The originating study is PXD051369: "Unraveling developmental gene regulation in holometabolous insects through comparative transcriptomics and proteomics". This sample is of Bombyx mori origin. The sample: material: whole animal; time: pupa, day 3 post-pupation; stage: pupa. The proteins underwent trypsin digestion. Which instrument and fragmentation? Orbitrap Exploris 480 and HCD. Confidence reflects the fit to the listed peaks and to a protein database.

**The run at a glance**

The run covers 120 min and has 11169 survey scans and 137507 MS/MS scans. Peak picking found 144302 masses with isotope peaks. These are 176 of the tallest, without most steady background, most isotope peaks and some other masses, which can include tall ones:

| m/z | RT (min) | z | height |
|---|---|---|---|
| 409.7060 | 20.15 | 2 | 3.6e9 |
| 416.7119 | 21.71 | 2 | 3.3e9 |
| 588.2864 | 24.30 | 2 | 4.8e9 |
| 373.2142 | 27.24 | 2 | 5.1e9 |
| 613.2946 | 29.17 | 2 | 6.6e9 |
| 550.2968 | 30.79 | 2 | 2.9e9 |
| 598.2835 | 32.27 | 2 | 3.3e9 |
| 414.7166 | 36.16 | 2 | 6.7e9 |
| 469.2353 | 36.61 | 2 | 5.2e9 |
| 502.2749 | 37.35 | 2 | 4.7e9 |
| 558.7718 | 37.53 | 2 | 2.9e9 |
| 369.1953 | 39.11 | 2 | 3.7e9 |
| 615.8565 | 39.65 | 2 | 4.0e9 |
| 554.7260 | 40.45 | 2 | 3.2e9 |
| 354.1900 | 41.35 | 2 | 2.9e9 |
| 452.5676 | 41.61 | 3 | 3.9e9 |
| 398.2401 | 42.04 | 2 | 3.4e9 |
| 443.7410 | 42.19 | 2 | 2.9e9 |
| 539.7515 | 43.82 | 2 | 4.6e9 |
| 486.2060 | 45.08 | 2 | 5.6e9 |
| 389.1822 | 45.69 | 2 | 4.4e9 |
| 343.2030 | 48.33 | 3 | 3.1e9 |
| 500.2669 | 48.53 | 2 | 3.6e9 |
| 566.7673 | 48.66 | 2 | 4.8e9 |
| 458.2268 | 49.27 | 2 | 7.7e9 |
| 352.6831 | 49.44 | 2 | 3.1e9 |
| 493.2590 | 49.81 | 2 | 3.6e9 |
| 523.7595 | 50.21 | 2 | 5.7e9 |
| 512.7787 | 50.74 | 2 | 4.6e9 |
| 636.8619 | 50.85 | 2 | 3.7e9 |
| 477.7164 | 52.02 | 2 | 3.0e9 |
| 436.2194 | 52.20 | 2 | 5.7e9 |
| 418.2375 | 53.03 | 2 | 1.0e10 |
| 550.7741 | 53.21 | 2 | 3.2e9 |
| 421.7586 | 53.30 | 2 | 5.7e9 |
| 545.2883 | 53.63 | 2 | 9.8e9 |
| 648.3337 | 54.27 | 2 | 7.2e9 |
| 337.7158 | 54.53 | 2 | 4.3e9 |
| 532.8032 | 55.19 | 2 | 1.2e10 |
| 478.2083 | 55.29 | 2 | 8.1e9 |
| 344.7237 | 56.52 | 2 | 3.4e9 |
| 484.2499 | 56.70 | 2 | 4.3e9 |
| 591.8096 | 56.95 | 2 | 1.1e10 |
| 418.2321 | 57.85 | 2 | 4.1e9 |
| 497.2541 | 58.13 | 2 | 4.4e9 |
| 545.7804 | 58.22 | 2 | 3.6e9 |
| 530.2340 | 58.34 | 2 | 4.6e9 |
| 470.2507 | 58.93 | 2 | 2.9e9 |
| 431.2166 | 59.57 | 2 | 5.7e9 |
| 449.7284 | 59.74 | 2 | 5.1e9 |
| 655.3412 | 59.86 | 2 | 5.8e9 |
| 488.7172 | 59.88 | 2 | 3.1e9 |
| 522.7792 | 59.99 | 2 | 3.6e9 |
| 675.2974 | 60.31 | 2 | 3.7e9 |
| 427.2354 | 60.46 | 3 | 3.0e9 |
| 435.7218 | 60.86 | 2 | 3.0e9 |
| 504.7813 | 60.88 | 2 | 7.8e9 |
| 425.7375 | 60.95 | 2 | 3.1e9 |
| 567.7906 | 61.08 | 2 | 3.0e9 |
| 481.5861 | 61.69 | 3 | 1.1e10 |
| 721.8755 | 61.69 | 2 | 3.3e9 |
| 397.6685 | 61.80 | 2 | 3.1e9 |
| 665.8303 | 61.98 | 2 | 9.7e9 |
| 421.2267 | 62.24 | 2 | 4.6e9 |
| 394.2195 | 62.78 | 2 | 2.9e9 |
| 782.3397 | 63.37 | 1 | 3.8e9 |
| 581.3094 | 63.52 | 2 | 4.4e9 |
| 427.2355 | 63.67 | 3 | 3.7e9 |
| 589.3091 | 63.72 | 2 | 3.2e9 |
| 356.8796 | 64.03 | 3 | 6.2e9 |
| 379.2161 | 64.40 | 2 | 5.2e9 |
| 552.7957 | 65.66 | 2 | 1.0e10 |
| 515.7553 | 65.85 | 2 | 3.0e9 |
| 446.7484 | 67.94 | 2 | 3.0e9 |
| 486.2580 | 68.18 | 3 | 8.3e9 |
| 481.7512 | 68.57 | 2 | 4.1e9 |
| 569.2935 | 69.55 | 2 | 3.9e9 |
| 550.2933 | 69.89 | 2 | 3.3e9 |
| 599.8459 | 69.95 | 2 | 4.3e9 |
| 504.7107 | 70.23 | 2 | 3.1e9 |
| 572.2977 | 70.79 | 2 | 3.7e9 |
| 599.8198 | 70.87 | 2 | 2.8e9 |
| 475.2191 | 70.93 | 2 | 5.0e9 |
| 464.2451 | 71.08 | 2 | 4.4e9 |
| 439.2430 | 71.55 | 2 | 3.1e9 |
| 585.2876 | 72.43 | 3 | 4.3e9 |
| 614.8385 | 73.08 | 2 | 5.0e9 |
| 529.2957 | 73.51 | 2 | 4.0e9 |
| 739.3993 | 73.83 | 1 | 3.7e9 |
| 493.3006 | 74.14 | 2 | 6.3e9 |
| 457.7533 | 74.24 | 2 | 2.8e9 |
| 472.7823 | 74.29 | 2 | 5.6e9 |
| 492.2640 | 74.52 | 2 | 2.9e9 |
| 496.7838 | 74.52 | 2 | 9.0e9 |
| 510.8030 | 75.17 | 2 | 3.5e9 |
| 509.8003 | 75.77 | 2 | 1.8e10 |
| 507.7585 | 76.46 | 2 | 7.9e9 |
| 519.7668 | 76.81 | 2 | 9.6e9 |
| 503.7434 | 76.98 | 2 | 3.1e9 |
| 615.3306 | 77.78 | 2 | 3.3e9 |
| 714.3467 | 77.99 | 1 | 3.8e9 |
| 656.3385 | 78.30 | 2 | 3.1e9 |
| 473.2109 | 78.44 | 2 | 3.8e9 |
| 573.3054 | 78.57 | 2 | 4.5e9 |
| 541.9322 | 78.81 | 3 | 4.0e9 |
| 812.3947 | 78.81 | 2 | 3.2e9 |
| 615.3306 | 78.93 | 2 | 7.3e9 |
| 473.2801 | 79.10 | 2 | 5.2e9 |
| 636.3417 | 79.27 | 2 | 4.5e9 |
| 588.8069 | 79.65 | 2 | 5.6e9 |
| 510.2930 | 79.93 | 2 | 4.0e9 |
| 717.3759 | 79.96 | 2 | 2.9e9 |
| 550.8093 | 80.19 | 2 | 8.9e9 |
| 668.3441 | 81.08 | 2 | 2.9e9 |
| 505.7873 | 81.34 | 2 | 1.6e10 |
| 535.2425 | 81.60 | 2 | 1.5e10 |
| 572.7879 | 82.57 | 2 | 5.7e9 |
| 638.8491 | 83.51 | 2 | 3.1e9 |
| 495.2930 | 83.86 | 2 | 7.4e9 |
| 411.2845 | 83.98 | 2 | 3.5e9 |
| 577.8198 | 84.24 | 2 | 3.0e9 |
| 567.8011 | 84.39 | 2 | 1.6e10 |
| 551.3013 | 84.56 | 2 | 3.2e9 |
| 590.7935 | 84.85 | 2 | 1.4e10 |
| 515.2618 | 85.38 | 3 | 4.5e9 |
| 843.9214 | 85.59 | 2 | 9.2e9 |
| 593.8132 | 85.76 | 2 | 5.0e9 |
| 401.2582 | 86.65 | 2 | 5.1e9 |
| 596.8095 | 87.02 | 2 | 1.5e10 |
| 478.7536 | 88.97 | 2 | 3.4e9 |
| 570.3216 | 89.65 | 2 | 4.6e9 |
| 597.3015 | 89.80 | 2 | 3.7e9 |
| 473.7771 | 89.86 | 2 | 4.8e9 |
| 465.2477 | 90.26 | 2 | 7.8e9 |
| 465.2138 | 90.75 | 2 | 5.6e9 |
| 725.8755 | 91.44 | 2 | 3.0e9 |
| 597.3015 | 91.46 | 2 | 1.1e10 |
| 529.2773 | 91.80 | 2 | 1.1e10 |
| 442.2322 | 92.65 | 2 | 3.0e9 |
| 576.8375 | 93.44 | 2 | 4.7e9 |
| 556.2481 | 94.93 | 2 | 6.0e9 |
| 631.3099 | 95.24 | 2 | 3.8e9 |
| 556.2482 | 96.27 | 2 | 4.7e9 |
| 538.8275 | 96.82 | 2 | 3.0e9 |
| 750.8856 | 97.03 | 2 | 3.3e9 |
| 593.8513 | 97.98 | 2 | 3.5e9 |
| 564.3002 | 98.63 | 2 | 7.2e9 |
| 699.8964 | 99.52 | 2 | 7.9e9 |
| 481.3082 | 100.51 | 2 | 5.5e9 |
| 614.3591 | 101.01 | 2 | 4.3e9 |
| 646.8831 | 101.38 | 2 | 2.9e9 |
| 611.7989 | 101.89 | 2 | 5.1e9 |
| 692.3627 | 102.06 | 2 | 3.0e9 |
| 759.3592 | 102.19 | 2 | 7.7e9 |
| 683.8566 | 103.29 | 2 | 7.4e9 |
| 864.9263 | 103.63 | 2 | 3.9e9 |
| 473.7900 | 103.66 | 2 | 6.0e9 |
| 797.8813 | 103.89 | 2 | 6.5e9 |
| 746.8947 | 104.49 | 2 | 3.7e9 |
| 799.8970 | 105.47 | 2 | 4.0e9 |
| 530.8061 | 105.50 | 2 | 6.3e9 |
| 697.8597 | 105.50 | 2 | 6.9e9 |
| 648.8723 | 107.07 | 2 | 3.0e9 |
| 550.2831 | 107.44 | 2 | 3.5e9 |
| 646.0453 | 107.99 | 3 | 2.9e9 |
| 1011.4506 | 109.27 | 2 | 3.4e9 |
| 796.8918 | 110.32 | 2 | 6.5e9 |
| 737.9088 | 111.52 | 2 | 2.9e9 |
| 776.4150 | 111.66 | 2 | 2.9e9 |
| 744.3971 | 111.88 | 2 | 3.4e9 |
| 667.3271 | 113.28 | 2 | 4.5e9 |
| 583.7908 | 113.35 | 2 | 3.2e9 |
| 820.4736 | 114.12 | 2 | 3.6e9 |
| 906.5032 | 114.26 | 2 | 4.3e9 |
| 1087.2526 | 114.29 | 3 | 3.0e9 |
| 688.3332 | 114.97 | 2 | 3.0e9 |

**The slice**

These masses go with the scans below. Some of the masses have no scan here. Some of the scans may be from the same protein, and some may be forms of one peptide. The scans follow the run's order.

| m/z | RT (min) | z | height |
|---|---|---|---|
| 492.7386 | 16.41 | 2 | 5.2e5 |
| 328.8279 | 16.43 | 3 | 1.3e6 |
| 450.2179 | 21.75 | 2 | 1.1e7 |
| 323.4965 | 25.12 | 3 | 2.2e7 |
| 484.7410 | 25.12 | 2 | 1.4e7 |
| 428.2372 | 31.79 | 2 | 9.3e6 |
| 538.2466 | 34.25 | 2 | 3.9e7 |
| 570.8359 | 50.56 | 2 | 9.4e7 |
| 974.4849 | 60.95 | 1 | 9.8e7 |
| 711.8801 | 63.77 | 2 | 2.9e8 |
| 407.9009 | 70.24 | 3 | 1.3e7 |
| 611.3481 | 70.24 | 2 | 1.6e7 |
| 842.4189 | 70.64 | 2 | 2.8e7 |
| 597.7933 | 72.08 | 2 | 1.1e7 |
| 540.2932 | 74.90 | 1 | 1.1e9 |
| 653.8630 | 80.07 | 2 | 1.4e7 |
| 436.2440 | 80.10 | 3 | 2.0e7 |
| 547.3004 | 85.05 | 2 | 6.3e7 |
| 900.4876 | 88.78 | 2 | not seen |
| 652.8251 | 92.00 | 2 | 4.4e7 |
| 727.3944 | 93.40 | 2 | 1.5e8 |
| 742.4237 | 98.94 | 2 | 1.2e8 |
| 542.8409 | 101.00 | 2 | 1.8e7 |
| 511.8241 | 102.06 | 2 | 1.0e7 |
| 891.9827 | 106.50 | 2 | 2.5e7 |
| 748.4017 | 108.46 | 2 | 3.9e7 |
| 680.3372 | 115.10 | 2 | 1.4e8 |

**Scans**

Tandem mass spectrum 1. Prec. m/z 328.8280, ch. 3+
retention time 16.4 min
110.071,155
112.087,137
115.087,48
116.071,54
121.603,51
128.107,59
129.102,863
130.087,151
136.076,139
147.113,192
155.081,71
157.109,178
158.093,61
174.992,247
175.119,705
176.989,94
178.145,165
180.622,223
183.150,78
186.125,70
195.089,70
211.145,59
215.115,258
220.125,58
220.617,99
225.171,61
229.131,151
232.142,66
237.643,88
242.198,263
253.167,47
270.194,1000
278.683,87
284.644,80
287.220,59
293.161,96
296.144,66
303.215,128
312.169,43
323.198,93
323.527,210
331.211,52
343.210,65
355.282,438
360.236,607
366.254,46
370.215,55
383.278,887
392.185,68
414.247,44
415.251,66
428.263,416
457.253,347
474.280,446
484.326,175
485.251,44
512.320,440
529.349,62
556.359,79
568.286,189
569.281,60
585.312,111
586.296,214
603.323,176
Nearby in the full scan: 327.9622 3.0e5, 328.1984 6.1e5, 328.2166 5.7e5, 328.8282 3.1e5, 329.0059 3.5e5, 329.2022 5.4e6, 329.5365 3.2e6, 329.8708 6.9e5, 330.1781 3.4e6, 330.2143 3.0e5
Candidate: NPASHM(ox)VGR, 0.90
Explained peaks: 175.12 [y_1] | 232.14 [y_2] | 331.21 [y_3] | 157.11 [y_1-H2O] | 158.09 [y_1-NH3] | 215.12 [y_2-NH3] | 414.25 [y_4-CH4SO] | 110.07 [imm. H] | 112.09 [imm. R-NH3]

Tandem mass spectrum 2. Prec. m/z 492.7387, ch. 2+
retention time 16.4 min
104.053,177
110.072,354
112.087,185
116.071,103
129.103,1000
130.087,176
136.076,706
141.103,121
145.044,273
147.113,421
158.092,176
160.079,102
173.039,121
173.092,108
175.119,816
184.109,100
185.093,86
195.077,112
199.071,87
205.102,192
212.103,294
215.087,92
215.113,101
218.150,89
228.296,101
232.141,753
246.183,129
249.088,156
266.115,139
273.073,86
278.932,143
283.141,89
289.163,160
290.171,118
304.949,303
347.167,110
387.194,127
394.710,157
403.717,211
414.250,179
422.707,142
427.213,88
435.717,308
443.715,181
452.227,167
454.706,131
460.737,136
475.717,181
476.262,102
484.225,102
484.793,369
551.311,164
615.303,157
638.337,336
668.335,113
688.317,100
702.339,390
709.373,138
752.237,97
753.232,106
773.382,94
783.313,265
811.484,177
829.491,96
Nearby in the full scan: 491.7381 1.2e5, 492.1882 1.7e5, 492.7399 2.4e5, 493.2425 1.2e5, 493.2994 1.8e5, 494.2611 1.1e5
Candidate: NPASHM(ox)VGR, 0.99
Explained peaks: 175.12 [y_1] | 232.14 [y_2] | 615.30 [y_5] | 702.34 [y_6] | 773.38 [y_7] | 387.19 [y_7(2+)] | 435.72 [y_8(2+)] | 212.10 [b_2] | 283.14 [b_3] | 158.09 [y_1-NH3] | 215.11 [y_2-NH3] | 414.25 [y_4-CH4SO] | 551.31 [y_5-CH4SO] | 638.34 [y_6-CH4SO] | 709.37 [y_7-CH4SO] | 403.72 [y_8-CH4SO(2+)] | 195.08 [b_2-NH3] | 266.12 [b_3-NH3] | 184.11 [a_2] | 460.74 [p-CH4SO(2+)] | 484.23 [p-NH3(2+)] | 104.05 [imm. M] | 110.07 [imm. H] | 112.09 [imm. R-NH3]

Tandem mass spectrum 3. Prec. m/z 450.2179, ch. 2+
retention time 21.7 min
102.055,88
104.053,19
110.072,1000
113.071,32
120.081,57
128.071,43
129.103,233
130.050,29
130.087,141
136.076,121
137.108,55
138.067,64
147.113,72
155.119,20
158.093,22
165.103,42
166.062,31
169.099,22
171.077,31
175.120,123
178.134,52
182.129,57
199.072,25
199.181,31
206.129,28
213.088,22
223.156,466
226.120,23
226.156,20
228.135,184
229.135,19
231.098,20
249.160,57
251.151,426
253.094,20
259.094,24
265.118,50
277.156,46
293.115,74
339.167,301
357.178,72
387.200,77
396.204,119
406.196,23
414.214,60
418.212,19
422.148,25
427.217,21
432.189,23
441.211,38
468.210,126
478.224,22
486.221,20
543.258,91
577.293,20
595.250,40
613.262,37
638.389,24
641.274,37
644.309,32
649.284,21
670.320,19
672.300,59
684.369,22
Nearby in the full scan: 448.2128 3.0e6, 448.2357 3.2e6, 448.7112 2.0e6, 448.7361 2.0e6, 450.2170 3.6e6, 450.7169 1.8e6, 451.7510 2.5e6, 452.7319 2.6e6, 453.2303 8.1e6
Candidate: unknown

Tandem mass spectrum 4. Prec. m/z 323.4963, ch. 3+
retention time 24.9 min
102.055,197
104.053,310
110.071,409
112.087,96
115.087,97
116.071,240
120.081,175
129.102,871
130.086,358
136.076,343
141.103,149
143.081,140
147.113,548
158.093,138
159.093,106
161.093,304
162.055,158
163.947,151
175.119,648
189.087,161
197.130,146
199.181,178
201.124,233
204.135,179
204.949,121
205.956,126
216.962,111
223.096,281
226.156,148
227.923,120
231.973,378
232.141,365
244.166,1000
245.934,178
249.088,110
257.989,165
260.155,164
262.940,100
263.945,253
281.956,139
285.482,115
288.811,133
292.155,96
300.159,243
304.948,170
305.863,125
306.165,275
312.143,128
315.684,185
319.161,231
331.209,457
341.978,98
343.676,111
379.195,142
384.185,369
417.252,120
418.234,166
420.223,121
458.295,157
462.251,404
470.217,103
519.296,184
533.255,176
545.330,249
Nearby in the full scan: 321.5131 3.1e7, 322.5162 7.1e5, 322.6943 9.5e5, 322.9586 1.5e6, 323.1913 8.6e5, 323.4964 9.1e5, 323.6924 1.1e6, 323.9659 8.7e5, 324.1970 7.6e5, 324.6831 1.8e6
Compared with scan 1, the neutral mass is about 16.00 Da lighter. The peaks in common include that scan's y_1, y_2 and y_3.
Candidate: NPASHMVGR, 0.99
Explained peaks: 175.12 [y_1] | 232.14 [y_2] | 331.21 [y_3] | 462.25 [y_4] | 300.16 [y_5(2+)] | 343.68 [y_6(2+)] | 379.20 [y_7(2+)] | 285.48 [y_8(3+)] | 158.09 [y_1-NH3] | 104.05 [imm. M] | 110.07 [imm. H] | 112.09 [imm. R-NH3]

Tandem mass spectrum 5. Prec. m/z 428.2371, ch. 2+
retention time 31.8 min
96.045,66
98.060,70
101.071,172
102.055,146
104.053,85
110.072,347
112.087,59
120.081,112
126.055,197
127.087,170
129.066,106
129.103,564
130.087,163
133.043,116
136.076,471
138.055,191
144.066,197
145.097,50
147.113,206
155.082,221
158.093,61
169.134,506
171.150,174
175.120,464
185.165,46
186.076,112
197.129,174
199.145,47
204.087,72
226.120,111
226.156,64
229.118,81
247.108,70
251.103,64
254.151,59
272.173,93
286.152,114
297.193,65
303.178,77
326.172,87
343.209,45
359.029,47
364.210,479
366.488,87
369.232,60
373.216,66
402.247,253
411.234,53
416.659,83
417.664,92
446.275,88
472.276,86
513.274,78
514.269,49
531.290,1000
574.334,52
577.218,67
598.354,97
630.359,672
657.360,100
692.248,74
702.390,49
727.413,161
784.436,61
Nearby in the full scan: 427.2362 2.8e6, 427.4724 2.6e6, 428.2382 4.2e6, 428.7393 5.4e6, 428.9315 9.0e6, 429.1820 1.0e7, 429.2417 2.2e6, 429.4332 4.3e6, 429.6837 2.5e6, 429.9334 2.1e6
Candidate: AGPVEVQR, 0.99
Explained peaks: 175.12 [y_1] | 303.18 [y_2] | 402.25 [y_3] | 531.29 [y_4] | 630.36 [y_5] | 727.41 [y_6] | 364.21 [y_6(2+)] | 784.44 [y_7] | 129.07 [b_2] | 226.12 [b_3] | 158.09 [y_1-NH3] | 286.15 [y_2-NH3] | 513.27 [y_4-H2O] | 101.07 [a_2] | 254.15 [internal GPV] | 326.17 [internal PVE] | 102.06 [imm. E] | 112.09 [imm. R-NH3]

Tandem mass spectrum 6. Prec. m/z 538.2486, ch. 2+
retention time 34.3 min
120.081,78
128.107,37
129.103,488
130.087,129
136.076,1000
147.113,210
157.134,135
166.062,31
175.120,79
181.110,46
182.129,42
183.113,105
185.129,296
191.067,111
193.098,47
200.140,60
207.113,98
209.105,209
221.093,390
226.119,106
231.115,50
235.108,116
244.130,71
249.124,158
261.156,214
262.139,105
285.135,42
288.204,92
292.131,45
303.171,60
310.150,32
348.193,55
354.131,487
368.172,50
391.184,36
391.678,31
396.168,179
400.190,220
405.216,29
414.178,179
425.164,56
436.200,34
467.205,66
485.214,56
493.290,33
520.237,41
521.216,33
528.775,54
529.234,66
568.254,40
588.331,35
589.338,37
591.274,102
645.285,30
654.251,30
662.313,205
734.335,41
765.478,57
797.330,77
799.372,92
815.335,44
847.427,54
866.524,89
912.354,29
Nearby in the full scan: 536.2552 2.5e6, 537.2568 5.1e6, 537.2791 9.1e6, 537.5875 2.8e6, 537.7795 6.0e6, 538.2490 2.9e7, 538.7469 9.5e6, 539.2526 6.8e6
Candidate: no peptide assigned

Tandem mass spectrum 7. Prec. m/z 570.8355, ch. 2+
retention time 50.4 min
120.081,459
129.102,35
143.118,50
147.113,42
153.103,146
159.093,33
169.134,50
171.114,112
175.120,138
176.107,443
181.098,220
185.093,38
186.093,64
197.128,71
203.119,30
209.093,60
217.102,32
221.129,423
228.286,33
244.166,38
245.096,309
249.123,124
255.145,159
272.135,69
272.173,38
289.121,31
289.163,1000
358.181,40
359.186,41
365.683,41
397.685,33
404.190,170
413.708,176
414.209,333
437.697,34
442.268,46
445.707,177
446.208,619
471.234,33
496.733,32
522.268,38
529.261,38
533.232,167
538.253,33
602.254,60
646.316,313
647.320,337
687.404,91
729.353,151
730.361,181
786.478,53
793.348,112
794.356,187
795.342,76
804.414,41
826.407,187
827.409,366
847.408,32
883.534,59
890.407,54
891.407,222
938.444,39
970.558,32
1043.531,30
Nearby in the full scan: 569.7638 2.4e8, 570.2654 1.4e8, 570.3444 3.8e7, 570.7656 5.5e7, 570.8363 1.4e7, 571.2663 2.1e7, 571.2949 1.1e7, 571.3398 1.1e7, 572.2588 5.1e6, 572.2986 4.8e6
Candidate: VASPVLQTTPK, 0.85
Explained peaks: 147.11 [y_1] | 244.17 [y_2] | 687.40 [y_6] | 786.48 [y_7] | 883.53 [y_8] | 442.27 [y_8(2+)] | 970.56 [y_9] | 171.11 [b_2] | 129.10 [y_1-H2O] | 153.10 [b_2-H2O] | 143.12 [a_2]

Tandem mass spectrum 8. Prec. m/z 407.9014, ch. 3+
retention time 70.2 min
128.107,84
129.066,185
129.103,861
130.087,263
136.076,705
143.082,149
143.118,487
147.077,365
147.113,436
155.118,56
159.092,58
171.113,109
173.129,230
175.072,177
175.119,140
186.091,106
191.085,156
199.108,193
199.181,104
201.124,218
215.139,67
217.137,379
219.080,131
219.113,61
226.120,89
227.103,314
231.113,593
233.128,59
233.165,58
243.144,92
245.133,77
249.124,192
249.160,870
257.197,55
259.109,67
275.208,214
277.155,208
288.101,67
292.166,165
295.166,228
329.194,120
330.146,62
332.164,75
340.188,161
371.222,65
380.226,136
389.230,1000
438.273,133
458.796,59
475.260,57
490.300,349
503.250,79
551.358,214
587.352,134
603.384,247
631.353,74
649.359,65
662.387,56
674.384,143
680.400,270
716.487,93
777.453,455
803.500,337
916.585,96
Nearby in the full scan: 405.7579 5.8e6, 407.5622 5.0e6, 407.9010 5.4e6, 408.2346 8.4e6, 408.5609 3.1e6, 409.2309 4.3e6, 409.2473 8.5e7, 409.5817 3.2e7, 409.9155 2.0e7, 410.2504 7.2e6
Candidate: SSMLSLITNKK, 0.99
Explained peaks: 147.11 [y_1] | 275.21 [y_2] | 490.30 [y_4] | 603.38 [y_5] | 803.50 [y_7] | 916.59 [y_8] | 458.80 [y_8(2+)] | 175.07 [b_2] | 129.10 [y_1-H2O] | 130.09 [y_1-NH3] | 257.20 [y_2-H2O] | 288.10 [b_3-H2O] | 147.08 [a_2]
Probable second peptide in the scan: EFAVPEIYKK [z=3] - 438.27 [y_3] | 551.36 [y_4] | 680.40 [y_5] | 777.45 [y_6]

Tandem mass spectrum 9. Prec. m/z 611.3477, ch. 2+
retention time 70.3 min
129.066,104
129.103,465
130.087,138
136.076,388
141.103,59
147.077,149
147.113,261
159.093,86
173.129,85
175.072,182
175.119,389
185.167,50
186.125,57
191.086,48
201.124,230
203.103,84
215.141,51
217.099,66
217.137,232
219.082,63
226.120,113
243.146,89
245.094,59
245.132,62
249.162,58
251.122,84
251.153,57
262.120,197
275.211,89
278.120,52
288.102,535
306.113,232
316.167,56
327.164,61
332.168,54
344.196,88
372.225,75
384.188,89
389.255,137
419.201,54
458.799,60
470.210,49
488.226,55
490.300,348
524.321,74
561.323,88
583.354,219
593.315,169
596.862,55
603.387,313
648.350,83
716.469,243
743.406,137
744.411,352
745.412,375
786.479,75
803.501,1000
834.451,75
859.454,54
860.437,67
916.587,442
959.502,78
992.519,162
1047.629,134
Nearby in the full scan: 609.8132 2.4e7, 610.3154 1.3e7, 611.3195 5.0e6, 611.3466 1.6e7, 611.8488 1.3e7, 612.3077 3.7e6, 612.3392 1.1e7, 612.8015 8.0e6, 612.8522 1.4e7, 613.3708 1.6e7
The same neutral mass as scan 8, at another charge and at about the same time. Recurring here: that scan's b_2, y_1, y_2, y_4, y_5, y_7, y_8 and y_8(2+).
Candidate: SSMLSLITNKK, 0.99
Explained peaks: 147.11 [y_1] | 275.21 [y_2] | 389.26 [y_3] | 490.30 [y_4] | 603.39 [y_5] | 716.47 [y_6] | 803.50 [y_7] | 916.59 [y_8] | 458.80 [y_8(2+)] | 1047.63 [y_9] | 524.32 [y_9(2+)] | 175.07 [b_2] | 306.11 [b_3] | 419.20 [b_4] | 129.10 [y_1-H2O] | 130.09 [y_1-NH3] | 372.23 [y_3-NH3] | 786.48 [y_7-NH3] | 288.10 [b_3-H2O] | 488.23 [b_5-H2O] | 147.08 [a_2] | 278.12 [a_3] | 173.13 [internal LS-CO] | 191.09 [internal SM-CO] | 201.12 [internal LS] | 215.14 [internal IT] | 217.14 [internal ML-CO] | 219.08 [internal SM] | 243.15 [internal NK] | 245.13 [internal ML] | 332.17 [internal SML] | 344.20 [internal TNK]

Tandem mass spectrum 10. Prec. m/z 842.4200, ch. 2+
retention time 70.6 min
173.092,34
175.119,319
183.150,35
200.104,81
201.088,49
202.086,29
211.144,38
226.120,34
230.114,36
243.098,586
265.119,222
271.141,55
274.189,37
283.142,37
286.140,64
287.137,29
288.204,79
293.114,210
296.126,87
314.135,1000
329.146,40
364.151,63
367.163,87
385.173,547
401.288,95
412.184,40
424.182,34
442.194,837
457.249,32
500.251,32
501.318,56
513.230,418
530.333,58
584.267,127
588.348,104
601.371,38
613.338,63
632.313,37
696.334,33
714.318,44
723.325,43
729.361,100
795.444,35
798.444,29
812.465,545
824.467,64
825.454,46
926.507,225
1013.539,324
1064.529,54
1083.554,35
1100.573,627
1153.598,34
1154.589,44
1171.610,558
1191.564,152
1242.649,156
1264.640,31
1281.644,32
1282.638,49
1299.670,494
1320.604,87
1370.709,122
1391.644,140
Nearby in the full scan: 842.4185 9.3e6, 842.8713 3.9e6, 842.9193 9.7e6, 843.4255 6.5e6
Candidate: (ac)-AEAAGAASSNPNAEIIR, 0.99
Explained peaks: 175.12 [y_1] | 288.20 [y_2] | 401.29 [y_3] | 530.33 [y_4] | 601.37 [y_5] | 812.47 [y_7] | 926.51 [y_8] | 1013.54 [y_9] | 1100.57 [y_10] | 1171.61 [y_11] | 1242.65 [y_12] | 1299.67 [y_13] | 1370.71 [y_14] | 243.10 [b_2] | 314.14 [b_3] | 385.17 [b_4] | 442.19 [b_5] | 513.23 [b_6] | 584.27 [b_7] | 795.44 [y_7-NH3] | 1083.55 [y_10-NH3] | 1153.60 [y_11-H2O] | 1154.59 [y_11-NH3] | 1282.64 [y_13-NH3] | 296.13 [b_3-H2O] | 367.16 [b_4-H2O] | 424.18 [b_5-H2O] | 286.14 [a_3] | 173.09 [internal EA-CO] | 200.10 [internal AAG] | 201.09 [internal EA] | 230.11 [internal AAS] | 271.14 [internal AAGA] | 283.14 [internal PNA] | 287.14 [internal GAAS] | 329.15 [internal EAAG] | 412.18 [internal PNAE]

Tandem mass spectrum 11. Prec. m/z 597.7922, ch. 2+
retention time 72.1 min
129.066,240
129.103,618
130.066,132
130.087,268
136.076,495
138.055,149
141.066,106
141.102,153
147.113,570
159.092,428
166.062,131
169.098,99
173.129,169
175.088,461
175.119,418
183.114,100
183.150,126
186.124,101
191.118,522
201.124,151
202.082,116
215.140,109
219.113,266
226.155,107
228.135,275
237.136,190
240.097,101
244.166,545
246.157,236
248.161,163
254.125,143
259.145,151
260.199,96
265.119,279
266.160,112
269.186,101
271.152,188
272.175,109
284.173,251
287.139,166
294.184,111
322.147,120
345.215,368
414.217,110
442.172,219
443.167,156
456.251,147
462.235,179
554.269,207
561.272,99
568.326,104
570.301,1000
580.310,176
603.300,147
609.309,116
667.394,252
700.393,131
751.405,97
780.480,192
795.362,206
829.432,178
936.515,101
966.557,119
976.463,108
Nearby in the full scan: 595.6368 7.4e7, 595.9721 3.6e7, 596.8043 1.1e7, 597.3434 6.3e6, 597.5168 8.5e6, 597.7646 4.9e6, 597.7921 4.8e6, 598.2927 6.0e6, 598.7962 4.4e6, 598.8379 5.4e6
Candidate: FAM(ox)ELDDLPK, 0.99
Explained peaks: 147.11 [y_1] | 244.17 [y_2] | 700.39 [y_6] | 829.43 [y_7] | 976.46 [y_8] | 219.11 [b_2] | 129.10 [y_1-H2O] | 130.09 [y_1-NH3] | 226.16 [y_2-H2O] | 191.12 [a_2]
Probable second peptide in the scan: INWIVNAVHK [z=2] - 228.14 [b_2] | 284.17 [y_2] | 414.22 [b_3] | 568.33 [y_5] | 667.39 [y_6] | 780.48 [y_7] | 966.56 [y_8]

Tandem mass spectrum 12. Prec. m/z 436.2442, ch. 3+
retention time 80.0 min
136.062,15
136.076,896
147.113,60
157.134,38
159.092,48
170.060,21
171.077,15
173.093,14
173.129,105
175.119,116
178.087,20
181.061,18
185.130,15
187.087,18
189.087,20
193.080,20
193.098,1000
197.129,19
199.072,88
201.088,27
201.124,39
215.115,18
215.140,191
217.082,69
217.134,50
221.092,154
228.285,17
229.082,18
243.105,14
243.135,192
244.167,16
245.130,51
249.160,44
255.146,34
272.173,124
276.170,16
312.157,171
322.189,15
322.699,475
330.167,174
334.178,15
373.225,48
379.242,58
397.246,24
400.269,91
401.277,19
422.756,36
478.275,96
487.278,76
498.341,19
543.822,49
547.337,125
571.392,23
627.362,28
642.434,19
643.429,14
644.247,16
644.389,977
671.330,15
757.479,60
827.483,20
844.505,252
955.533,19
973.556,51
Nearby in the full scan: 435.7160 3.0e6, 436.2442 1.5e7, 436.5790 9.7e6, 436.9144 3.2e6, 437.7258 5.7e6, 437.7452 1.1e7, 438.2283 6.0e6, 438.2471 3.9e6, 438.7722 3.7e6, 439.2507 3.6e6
Candidate: GYLESLPFKPR, 0.99
Explained peaks: 175.12 [y_1] | 272.17 [y_2] | 400.27 [y_3] | 547.34 [y_4] | 644.39 [y_5] | 322.70 [y_5(2+)] | 757.48 [y_6] | 379.24 [y_6(2+)] | 844.51 [y_7] | 422.76 [y_7(2+)] | 973.56 [y_8] | 487.28 [y_8(2+)] | 543.82 [y_9(2+)] | 221.09 [b_2] | 334.18 [b_3] | 255.15 [y_2-NH3] | 627.36 [y_5-NH3] | 827.48 [y_7-NH3] | 955.53 [y_8-H2O] | 478.28 [y_8-H2O(2+)] | 193.10 [a_2] | 173.13 [internal SL-CO] | 189.09 [internal ES-CO] | 199.07 [internal ES-H2O] | 201.12 [internal SL] | 215.14 [internal LE-CO] | 217.08 [internal ES] | 217.13 [internal PF-CO] | 243.14 [internal LE] | 245.13 [internal PF] | 276.17 [internal FK] | 312.16 [internal LES-H2O] | 330.17 [internal LES] | 373.23 [internal PFK] | 136.08 [imm. Y]

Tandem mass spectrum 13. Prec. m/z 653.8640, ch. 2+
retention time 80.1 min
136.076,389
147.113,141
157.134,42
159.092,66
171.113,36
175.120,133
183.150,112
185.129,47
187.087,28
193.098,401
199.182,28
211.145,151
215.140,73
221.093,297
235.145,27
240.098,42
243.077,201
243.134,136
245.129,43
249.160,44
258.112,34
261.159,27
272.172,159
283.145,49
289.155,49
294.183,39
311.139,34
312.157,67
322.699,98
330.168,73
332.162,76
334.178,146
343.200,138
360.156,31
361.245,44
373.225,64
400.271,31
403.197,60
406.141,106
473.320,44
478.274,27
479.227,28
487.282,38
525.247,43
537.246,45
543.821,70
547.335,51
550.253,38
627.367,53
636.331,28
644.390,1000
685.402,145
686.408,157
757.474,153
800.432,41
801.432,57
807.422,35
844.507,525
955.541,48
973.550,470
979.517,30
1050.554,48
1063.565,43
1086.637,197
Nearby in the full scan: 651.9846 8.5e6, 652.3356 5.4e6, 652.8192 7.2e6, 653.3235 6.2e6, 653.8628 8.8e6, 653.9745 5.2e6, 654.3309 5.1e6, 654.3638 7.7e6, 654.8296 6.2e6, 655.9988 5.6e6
Same neutral mass as scan 12, at another charge and at about the same time. Recurring here: scan 12's y_4, y_5, y_5(2+), y_6, y_7, y_8, y_8(2+) and y_9(2+).
Candidate: GYLESLPFKPR, 0.99
Explained peaks: 175.12 [y_1] | 272.17 [y_2] | 400.27 [y_3] | 547.34 [y_4] | 644.39 [y_5] | 322.70 [y_5(2+)] | 757.47 [y_6] | 844.51 [y_7] | 973.55 [y_8] | 487.28 [y_8(2+)] | 1086.64 [y_9] | 543.82 [y_9(2+)] | 221.09 [b_2] | 334.18 [b_3] | 550.25 [b_5] | 627.37 [y_5-NH3] | 955.54 [y_8-H2O] | 478.27 [y_8-H2O(2+)] | 193.10 [a_2] | 183.15 [internal LP-CO] | 211.15 [internal LP] | 215.14 [internal LE-CO] | 243.13 [internal LE] | 245.13 [internal PF] | 312.16 [internal LES-H2O] | 330.17 [internal LES] | 373.23 [internal PFK] | 136.08 [imm. Y]

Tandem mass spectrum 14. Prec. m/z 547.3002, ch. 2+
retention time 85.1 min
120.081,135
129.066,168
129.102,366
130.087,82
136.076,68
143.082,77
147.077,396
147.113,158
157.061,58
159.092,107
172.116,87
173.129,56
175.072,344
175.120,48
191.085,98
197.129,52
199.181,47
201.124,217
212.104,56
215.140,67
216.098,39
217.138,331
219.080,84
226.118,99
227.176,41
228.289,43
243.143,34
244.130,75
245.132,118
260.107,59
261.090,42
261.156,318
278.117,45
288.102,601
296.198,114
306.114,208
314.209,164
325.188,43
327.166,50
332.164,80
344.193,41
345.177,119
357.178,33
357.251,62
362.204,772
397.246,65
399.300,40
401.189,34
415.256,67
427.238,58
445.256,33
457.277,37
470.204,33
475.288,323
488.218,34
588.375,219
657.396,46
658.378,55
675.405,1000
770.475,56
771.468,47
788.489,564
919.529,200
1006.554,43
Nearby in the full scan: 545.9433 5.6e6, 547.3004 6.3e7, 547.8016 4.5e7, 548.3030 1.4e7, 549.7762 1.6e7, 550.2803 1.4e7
Compared with scan 9, the neutral mass is about 128.10 Da lighter. Shared peaks include scan 9's b_2, b_3 and y_1. Shifted by that mass: that scan's y_3 to 261.16 (y_2 here), y_4 to 362.20 (y_3 here), y_5 to 475.29 (y_4 here), y_6 to 588.38 (y_5 here), y_7 to 675.41 (y_6 here).
Candidate: SSMLSLITNK, 0.99
Explained peaks: 147.11 [y_1] | 261.16 [y_2] | 362.20 [y_3] | 475.29 [y_4] | 588.38 [y_5] | 675.41 [y_6] | 788.49 [y_7] | 919.53 [y_8] | 1006.55 [y_9] | 175.07 [b_2] | 306.11 [b_3] | 129.10 [y_1-H2O] | 130.09 [y_1-NH3] | 243.14 [y_2-H2O] | 244.13 [y_2-NH3] | 344.19 [y_3-H2O] | 345.18 [y_3-NH3] | 457.28 [y_4-H2O] | 657.40 [y_6-H2O] | 658.38 [y_6-NH3] | 770.48 [y_7-H2O] | 771.47 [y_7-NH3] | 157.06 [b_2-H2O] | 288.10 [b_3-H2O] | 401.19 [b_4-H2O] | 488.22 [b_5-H2O] | 147.08 [a_2] | 278.12 [a_3] | 173.13 [internal LS-CO] | 191.09 [internal SM-CO] | 197.13 [internal IT-H2O] | 199.18 [internal LI-CO] | 201.12 [internal LS] | 215.14 [internal IT] | 216.10 [internal TN] | 217.14 [internal ML-CO] | 219.08 [internal SM] | 227.18 [internal LI] | 245.13 [internal ML] | 296.20 [internal LSL-H2O] | 314.21 [internal LSL] | 332.16 [internal SML] | 415.26 [internal SLIT]

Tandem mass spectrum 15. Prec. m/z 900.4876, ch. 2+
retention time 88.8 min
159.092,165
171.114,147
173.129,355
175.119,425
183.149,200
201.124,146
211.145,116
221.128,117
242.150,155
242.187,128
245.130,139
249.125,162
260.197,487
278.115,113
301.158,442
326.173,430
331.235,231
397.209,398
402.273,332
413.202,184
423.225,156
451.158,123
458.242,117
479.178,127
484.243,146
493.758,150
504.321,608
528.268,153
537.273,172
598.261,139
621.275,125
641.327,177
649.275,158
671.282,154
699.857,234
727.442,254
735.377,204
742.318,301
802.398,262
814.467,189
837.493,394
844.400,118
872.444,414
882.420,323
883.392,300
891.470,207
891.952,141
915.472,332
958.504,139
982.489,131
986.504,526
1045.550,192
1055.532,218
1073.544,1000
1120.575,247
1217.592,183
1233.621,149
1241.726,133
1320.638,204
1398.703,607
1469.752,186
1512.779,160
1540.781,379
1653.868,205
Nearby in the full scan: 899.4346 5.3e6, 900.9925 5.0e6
Candidate: C(cam)RLEGSVLASPLDAALK, 0.99
Explained peaks: 260.20 [y_2] | 331.24 [y_3] | 402.27 [y_4] | 727.44 [y_7] | 814.47 [y_8] | 1241.73 [y_13] | 802.40 [b_7] | 915.47 [b_8] | 458.24 [b_8(2+)] | 986.50 [b_9] | 493.76 [b_9(2+)] | 1073.54 [b_10] | 537.27 [b_10(2+)] | 1398.70 [b_13] | 699.86 [b_13(2+)] | 1469.75 [b_14] | 735.38 [b_14(2+)] | 1540.78 [b_15] | 1653.87 [b_16] | 242.19 [y_2-H2O] | 413.20 [b_3-NH3] | 1055.53 [b_10-H2O] | 528.27 [b_10-H2O(2+)] | 1045.55 [a_10] | 1512.78 [a_15] | 891.47 [p-H2O(2+)] | 183.15 [internal PL-CO] | 211.15 [internal PL] | 326.17 [internal PLD] | 397.21 [internal PLDA]

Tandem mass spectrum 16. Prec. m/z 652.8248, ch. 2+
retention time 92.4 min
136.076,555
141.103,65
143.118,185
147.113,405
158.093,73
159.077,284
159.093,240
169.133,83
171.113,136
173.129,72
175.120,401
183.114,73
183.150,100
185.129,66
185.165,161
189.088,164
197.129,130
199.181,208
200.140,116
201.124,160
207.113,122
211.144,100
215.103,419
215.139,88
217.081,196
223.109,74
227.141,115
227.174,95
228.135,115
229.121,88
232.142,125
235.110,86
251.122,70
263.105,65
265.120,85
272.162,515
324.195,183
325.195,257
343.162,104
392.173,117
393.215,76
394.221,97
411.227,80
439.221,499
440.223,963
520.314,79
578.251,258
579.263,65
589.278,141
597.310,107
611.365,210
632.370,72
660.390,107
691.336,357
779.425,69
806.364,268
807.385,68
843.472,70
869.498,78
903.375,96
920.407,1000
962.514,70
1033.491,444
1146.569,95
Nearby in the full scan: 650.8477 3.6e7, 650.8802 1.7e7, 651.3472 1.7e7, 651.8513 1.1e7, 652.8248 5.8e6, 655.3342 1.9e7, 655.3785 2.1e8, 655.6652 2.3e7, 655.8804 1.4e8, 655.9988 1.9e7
Candidate: SALINDLWC(cam)GR, 0.99
Explained peaks: 175.12 [y_1] | 232.14 [y_2] | 392.17 [y_3] | 578.25 [y_4] | 691.34 [y_5] | 806.36 [y_6] | 920.41 [y_7] | 1033.49 [y_8] | 1146.57 [y_9] | 159.08 [b_2] | 272.16 [b_3] | 158.09 [y_1-NH3] | 903.38 [y_7-NH3] | 343.16 [internal IND] | 159.09 [imm. W]

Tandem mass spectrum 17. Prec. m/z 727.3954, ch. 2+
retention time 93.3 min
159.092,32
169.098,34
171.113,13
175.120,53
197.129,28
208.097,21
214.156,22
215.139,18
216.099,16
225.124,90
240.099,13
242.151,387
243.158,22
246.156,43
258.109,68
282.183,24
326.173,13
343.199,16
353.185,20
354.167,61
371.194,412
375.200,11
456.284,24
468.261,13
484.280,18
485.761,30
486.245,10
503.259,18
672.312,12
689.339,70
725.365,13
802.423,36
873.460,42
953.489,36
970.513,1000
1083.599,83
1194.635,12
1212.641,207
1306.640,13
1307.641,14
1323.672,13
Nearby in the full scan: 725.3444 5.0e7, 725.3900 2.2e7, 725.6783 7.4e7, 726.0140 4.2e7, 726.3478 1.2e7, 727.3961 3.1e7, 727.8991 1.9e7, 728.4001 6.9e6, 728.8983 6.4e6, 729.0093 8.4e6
Candidate: LQEIPAIWQEAR, 0.99
Explained peaks: 175.12 [y_1] | 246.16 [y_2] | 375.20 [y_3] | 503.26 [y_4] | 689.34 [y_5] | 802.42 [y_6] | 873.46 [y_7] | 970.51 [y_8] | 485.76 [y_8(2+)] | 1083.60 [y_9] | 1212.64 [y_10] | 242.15 [b_2] | 371.19 [b_3] | 484.28 [b_4] | 672.31 [y_5-NH3] | 953.49 [y_8-NH3] | 1194.64 [y_10-H2O] | 1323.67 [y_11-NH3] | 225.12 [b_2-NH3] | 353.19 [b_3-H2O] | 354.17 [b_3-NH3] | 214.16 [a_2] | 343.20 [a_3] | 456.28 [a_4] | 169.10 [internal PA] | 240.10 [internal QE-H2O] | 258.11 [internal QE] | 282.18 [internal IPA] | 468.26 [internal PAIW] | 725.37 [internal PAIWQE] | 159.09 [imm. W]

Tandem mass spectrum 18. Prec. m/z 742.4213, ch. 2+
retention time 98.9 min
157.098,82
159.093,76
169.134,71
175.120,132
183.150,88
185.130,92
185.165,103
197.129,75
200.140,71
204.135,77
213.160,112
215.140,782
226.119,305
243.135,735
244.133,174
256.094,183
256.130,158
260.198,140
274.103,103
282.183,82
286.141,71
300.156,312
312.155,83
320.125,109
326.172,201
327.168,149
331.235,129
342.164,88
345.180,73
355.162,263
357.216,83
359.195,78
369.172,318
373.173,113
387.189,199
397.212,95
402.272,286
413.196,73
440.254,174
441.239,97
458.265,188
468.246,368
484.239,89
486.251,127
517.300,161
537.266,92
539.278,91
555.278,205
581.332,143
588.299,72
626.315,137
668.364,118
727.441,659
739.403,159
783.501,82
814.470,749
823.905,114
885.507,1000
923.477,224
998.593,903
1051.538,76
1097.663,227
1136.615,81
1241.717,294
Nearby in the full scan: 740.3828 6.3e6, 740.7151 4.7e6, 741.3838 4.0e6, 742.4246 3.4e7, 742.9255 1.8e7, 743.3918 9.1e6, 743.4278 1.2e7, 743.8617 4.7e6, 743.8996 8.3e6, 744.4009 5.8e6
Compared with scan 15, this peptide measures about 316.13 Da lighter. Recurring here: scan 15's y_2, y_3, y_4, y_7, y_8 and y_13.
Candidate: LEGSVLASPLDAALK, 0.99
Explained peaks: 260.20 [y_2] | 331.24 [y_3] | 402.27 [y_4] | 517.30 [y_5] | 727.44 [y_7] | 814.47 [y_8] | 885.51 [y_9] | 998.59 [y_10] | 1097.66 [y_11] | 1241.72 [y_13] | 243.14 [b_2] | 300.16 [b_3] | 387.19 [b_4] | 468.25 [b_5-H2O] | 581.33 [b_6-H2O] | 739.40 [b_8-H2O] | 215.14 [a_2] | 359.20 [a_4] | 185.13 [internal LA] | 185.17 [internal VL-CO] | 213.16 [internal VL] | 256.09 [internal EGS-H2O] | 256.13 [internal ASP] | 274.10 [internal EGS] | 326.17 [internal PLD] | 357.22 [internal GSVL] | 373.17 [internal EGSV] | 397.21 [internal PLDA]

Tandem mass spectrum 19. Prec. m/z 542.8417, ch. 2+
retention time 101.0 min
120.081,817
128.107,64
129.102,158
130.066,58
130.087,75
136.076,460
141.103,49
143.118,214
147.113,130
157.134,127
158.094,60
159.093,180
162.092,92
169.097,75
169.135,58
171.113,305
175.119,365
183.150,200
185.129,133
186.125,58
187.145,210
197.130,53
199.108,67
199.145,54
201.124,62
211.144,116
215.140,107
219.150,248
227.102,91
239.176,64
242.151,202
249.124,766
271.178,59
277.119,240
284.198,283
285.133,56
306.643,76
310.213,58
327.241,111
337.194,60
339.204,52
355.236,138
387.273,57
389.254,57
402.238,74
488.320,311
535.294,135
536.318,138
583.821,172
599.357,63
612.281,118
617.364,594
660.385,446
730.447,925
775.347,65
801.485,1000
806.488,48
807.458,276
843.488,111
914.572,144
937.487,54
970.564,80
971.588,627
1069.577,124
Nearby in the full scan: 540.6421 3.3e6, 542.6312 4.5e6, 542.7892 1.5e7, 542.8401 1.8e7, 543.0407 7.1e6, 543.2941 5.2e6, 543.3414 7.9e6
Candidate: LGLALETVLR, 0.99
Explained peaks: 175.12 [y_1] | 387.27 [y_3] | 488.32 [y_4] | 617.36 [y_5] | 730.45 [y_6] | 801.49 [y_7] | 914.57 [y_8] | 971.59 [y_9] | 171.11 [b_2] | 284.20 [b_3] | 355.24 [b_4] | 158.09 [y_1-NH3] | 271.18 [y_2-NH3] | 599.36 [y_5-H2O] | 143.12 [a_2] | 327.24 [a_4] | 157.13 [internal LA-CO] | 185.13 [internal LA] | 201.12 [internal TV] | 242.15 [internal GLA]

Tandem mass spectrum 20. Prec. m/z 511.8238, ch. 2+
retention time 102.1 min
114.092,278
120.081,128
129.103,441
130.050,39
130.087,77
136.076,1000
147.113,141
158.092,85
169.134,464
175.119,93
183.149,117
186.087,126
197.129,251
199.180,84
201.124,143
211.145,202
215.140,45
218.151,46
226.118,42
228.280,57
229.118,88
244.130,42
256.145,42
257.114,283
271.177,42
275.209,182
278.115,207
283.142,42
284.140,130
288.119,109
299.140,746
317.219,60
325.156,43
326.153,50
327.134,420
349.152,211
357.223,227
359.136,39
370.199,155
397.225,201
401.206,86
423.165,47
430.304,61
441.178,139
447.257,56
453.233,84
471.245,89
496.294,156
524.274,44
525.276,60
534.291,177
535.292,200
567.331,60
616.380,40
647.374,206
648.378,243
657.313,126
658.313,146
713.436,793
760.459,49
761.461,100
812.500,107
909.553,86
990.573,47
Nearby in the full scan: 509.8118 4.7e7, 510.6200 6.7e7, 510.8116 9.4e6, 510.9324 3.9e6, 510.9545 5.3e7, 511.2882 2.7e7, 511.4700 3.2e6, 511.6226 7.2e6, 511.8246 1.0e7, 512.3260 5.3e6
Candidate: IPVPWLVAK, 0.99
Explained peaks: 147.11 [y_1] | 218.15 [y_2] | 317.22 [y_3] | 430.30 [y_4] | 616.38 [y_5] | 713.44 [y_6] | 357.22 [y_6(2+)] | 812.50 [y_7] | 909.55 [y_8] | 211.15 [b_2] | 129.10 [y_1-H2O] | 130.09 [y_1-NH3] | 201.12 [y_2-NH3] | 183.15 [a_2] | 397.23 [internal PWL] | 496.29 [internal VPWL] | 567.33 [internal PWLVA]

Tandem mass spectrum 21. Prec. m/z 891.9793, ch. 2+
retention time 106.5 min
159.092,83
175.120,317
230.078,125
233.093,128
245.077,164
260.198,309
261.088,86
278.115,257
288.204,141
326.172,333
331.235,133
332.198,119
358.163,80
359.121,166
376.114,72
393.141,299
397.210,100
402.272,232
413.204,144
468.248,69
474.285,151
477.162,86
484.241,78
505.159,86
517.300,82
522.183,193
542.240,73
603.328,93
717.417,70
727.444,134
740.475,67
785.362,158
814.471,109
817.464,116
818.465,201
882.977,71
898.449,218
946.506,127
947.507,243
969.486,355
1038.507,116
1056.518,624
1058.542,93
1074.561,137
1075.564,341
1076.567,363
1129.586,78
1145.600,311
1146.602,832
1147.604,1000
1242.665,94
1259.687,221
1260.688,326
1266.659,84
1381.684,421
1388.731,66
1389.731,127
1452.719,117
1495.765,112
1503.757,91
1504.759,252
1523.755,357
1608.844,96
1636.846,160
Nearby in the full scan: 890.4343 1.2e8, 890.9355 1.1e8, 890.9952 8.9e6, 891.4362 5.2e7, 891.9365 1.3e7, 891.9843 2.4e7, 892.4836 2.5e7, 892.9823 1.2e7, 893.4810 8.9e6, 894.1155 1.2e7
Relative to scan 15, the neutral mass is about 17.02 Da lighter. Shared peaks include that scan's y_2, y_3, y_4, y_7 and y_8. Shifted by that mass: that scan's b_8 to 898.45, b_9 to 969.49, b_10 to 1056.52, b_13 to 1381.68, b_14 to 1452.72.
Candidate: C(pyrocam)RLEGSVLASPLDAALK, 0.70
Explained peaks: 260.20 [y_2] | 331.24 [y_3] | 402.27 [y_4] | 517.30 [y_5] | 727.44 [y_7] | 814.47 [y_8] | 542.24 [b_4] | 785.36 [b_7] | 898.45 [b_8] | 969.49 [b_9] | 1056.52 [b_10] | 1266.66 [b_12] | 1381.68 [b_13] | 1452.72 [b_14] | 1523.76 [b_15] | 1636.85 [b_16] | 1038.51 [b_10-H2O] | 1495.77 [a_15] | 1608.84 [a_16] | 882.98 [p-H2O(2+)] | 326.17 [internal PLD] | 397.21 [internal PLDA] | 413.20 [internal SPLD] | 468.25 [internal PLDAA]

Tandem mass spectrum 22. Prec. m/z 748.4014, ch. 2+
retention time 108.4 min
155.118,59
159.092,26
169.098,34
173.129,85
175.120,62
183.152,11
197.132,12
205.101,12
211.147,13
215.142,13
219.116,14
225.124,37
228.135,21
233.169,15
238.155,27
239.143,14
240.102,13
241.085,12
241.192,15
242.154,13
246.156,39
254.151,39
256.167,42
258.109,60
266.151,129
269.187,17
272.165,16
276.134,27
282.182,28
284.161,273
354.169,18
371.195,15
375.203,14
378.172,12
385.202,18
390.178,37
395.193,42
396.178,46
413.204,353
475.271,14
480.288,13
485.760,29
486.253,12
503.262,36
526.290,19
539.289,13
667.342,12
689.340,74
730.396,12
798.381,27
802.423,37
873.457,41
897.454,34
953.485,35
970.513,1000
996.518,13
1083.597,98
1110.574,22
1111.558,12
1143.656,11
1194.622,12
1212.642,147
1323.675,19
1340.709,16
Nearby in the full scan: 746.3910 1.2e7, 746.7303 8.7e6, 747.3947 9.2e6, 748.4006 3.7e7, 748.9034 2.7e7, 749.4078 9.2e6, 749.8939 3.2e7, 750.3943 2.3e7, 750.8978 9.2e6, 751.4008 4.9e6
Compared with scan 17, this peptide measures about 42.01 Da heavier. Recurring here: scan 17's y_4, y_5, y_6, y_7, y_8, y_8(2+), y_9 and y_10. Moved by the same mass: that scan's b_2 to 284.16, b_3 to 413.20, b_4 to 526.29.
Candidate: (ac)-LQEIPAIWQEAR, 0.85
Explained peaks: 175.12 [y_1] | 246.16 [y_2] | 375.20 [y_3] | 503.26 [y_4] | 689.34 [y_5] | 802.42 [y_6] | 873.46 [y_7] | 970.51 [y_8] | 485.76 [y_8(2+)] | 1083.60 [y_9] | 1212.64 [y_10] | 1340.71 [y_11] | 284.16 [b_2] | 413.20 [b_3] | 526.29 [b_4] | 953.49 [y_8-NH3] | 1194.62 [y_10-H2O] | 1323.68 [y_11-NH3] | 266.15 [b_2-H2O] | 395.19 [b_3-H2O] | 396.18 [b_3-NH3] | 256.17 [a_2] | 169.10 [internal PA] | 258.11 [internal QE] | 282.18 [internal IPA] | 371.20 [internal QEI] | 159.09 [imm. W]

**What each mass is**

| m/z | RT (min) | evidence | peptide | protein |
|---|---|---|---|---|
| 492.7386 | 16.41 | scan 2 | NPASHM(ox)VGR | C-type lectin 10 (D2X2F6) |
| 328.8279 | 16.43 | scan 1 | NPASHM(ox)VGR | C-type lectin 10 (D2X2F6) |
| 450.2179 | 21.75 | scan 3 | unlabelled | - |
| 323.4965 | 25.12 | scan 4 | NPASHMVGR | C-type lectin 10 (D2X2F6) |
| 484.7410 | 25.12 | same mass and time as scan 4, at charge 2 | NPASHMVGR | C-type lectin 10 (D2X2F6) |
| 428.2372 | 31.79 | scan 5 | AGPVEVQR | Uncharacterized protein (A0A8R2GA36) |
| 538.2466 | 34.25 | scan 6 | unlabelled | - |
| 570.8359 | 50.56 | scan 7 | VASPVLQTTPK | Uncharacterized protein (A0A8R2GA36) |
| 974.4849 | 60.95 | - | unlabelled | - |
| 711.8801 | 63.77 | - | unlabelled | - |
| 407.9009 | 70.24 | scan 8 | SSMLSLITNKK | C-type lectin 10 (D2X2F6) |
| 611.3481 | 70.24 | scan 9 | SSMLSLITNKK | C-type lectin 10 (D2X2F6) |
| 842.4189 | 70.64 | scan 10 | (ac)-AEAAGAASSNPNAEIIR | ERK |
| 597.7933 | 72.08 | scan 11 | FAM(ox)ELDDLPK | ERK |
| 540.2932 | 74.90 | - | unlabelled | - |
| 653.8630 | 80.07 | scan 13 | GYLESLPFKPR | ERK |
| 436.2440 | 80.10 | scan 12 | GYLESLPFKPR | ERK |
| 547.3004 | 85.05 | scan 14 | SSMLSLITNK | C-type lectin 10 (D2X2F6) |
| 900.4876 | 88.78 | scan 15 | C(cam)RLEGSVLASPLDAALK | C-type lectin 10 (D2X2F6) |
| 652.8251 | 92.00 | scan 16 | SALINDLWC(cam)GR | C-type lectin 10 (D2X2F6) |
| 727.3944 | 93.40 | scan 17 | LQEIPAIWQEAR | C-type lectin 10 (D2X2F6) |
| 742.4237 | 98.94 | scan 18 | LEGSVLASPLDAALK | C-type lectin 10 (D2X2F6) |
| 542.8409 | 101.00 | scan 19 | LGLALETVLR | Glycosylphosphatidylinositol anchor attachment 1 protein (A0A8R2ANM2) |
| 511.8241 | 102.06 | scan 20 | IPVPWLVAK | Glycosylphosphatidylinositol anchor attachment 1 protein (A0A8R2ANM2) |
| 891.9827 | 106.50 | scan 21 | C(pyrocam)RLEGSVLASPLDAALK (uncertain) | C-type lectin 10 (D2X2F6), if the peptide is right |
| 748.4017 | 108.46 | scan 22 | (ac)-LQEIPAIWQEAR | C-type lectin 10 (D2X2F6) |
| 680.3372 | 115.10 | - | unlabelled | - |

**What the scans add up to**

- Scans 1, 2, 4, 8, 9, 14, 15, 16, 17, 18 and 22: 7 peptides of C-type lectin 10 (100329157, D2X2F6). These scans cover residues 39-50, 53-80, 221-229 and 284-294 of its 314 residues. Scan 21 may belong here too.
- Scans 5 and 7: 2 peptides of Uncharacterized protein (A0A8R2GA36). These scans cover residues 256-266 and 282-289 of its 315 residues.
- Scans 10, 11, 12 and 13: 3 peptides of Mitogen-activated protein kinase (ERK, Q3C2L4). These scans cover residues 2-18, 265-275 and 334-343 of its 364 residues.
- Scans 19 and 20: 2 peptides of Glycosylphosphatidylinositol anchor attachment 1 protein (101747211, A0A8R2ANM2). These scans cover residues 92-100 and 385-394 of its 746 residues.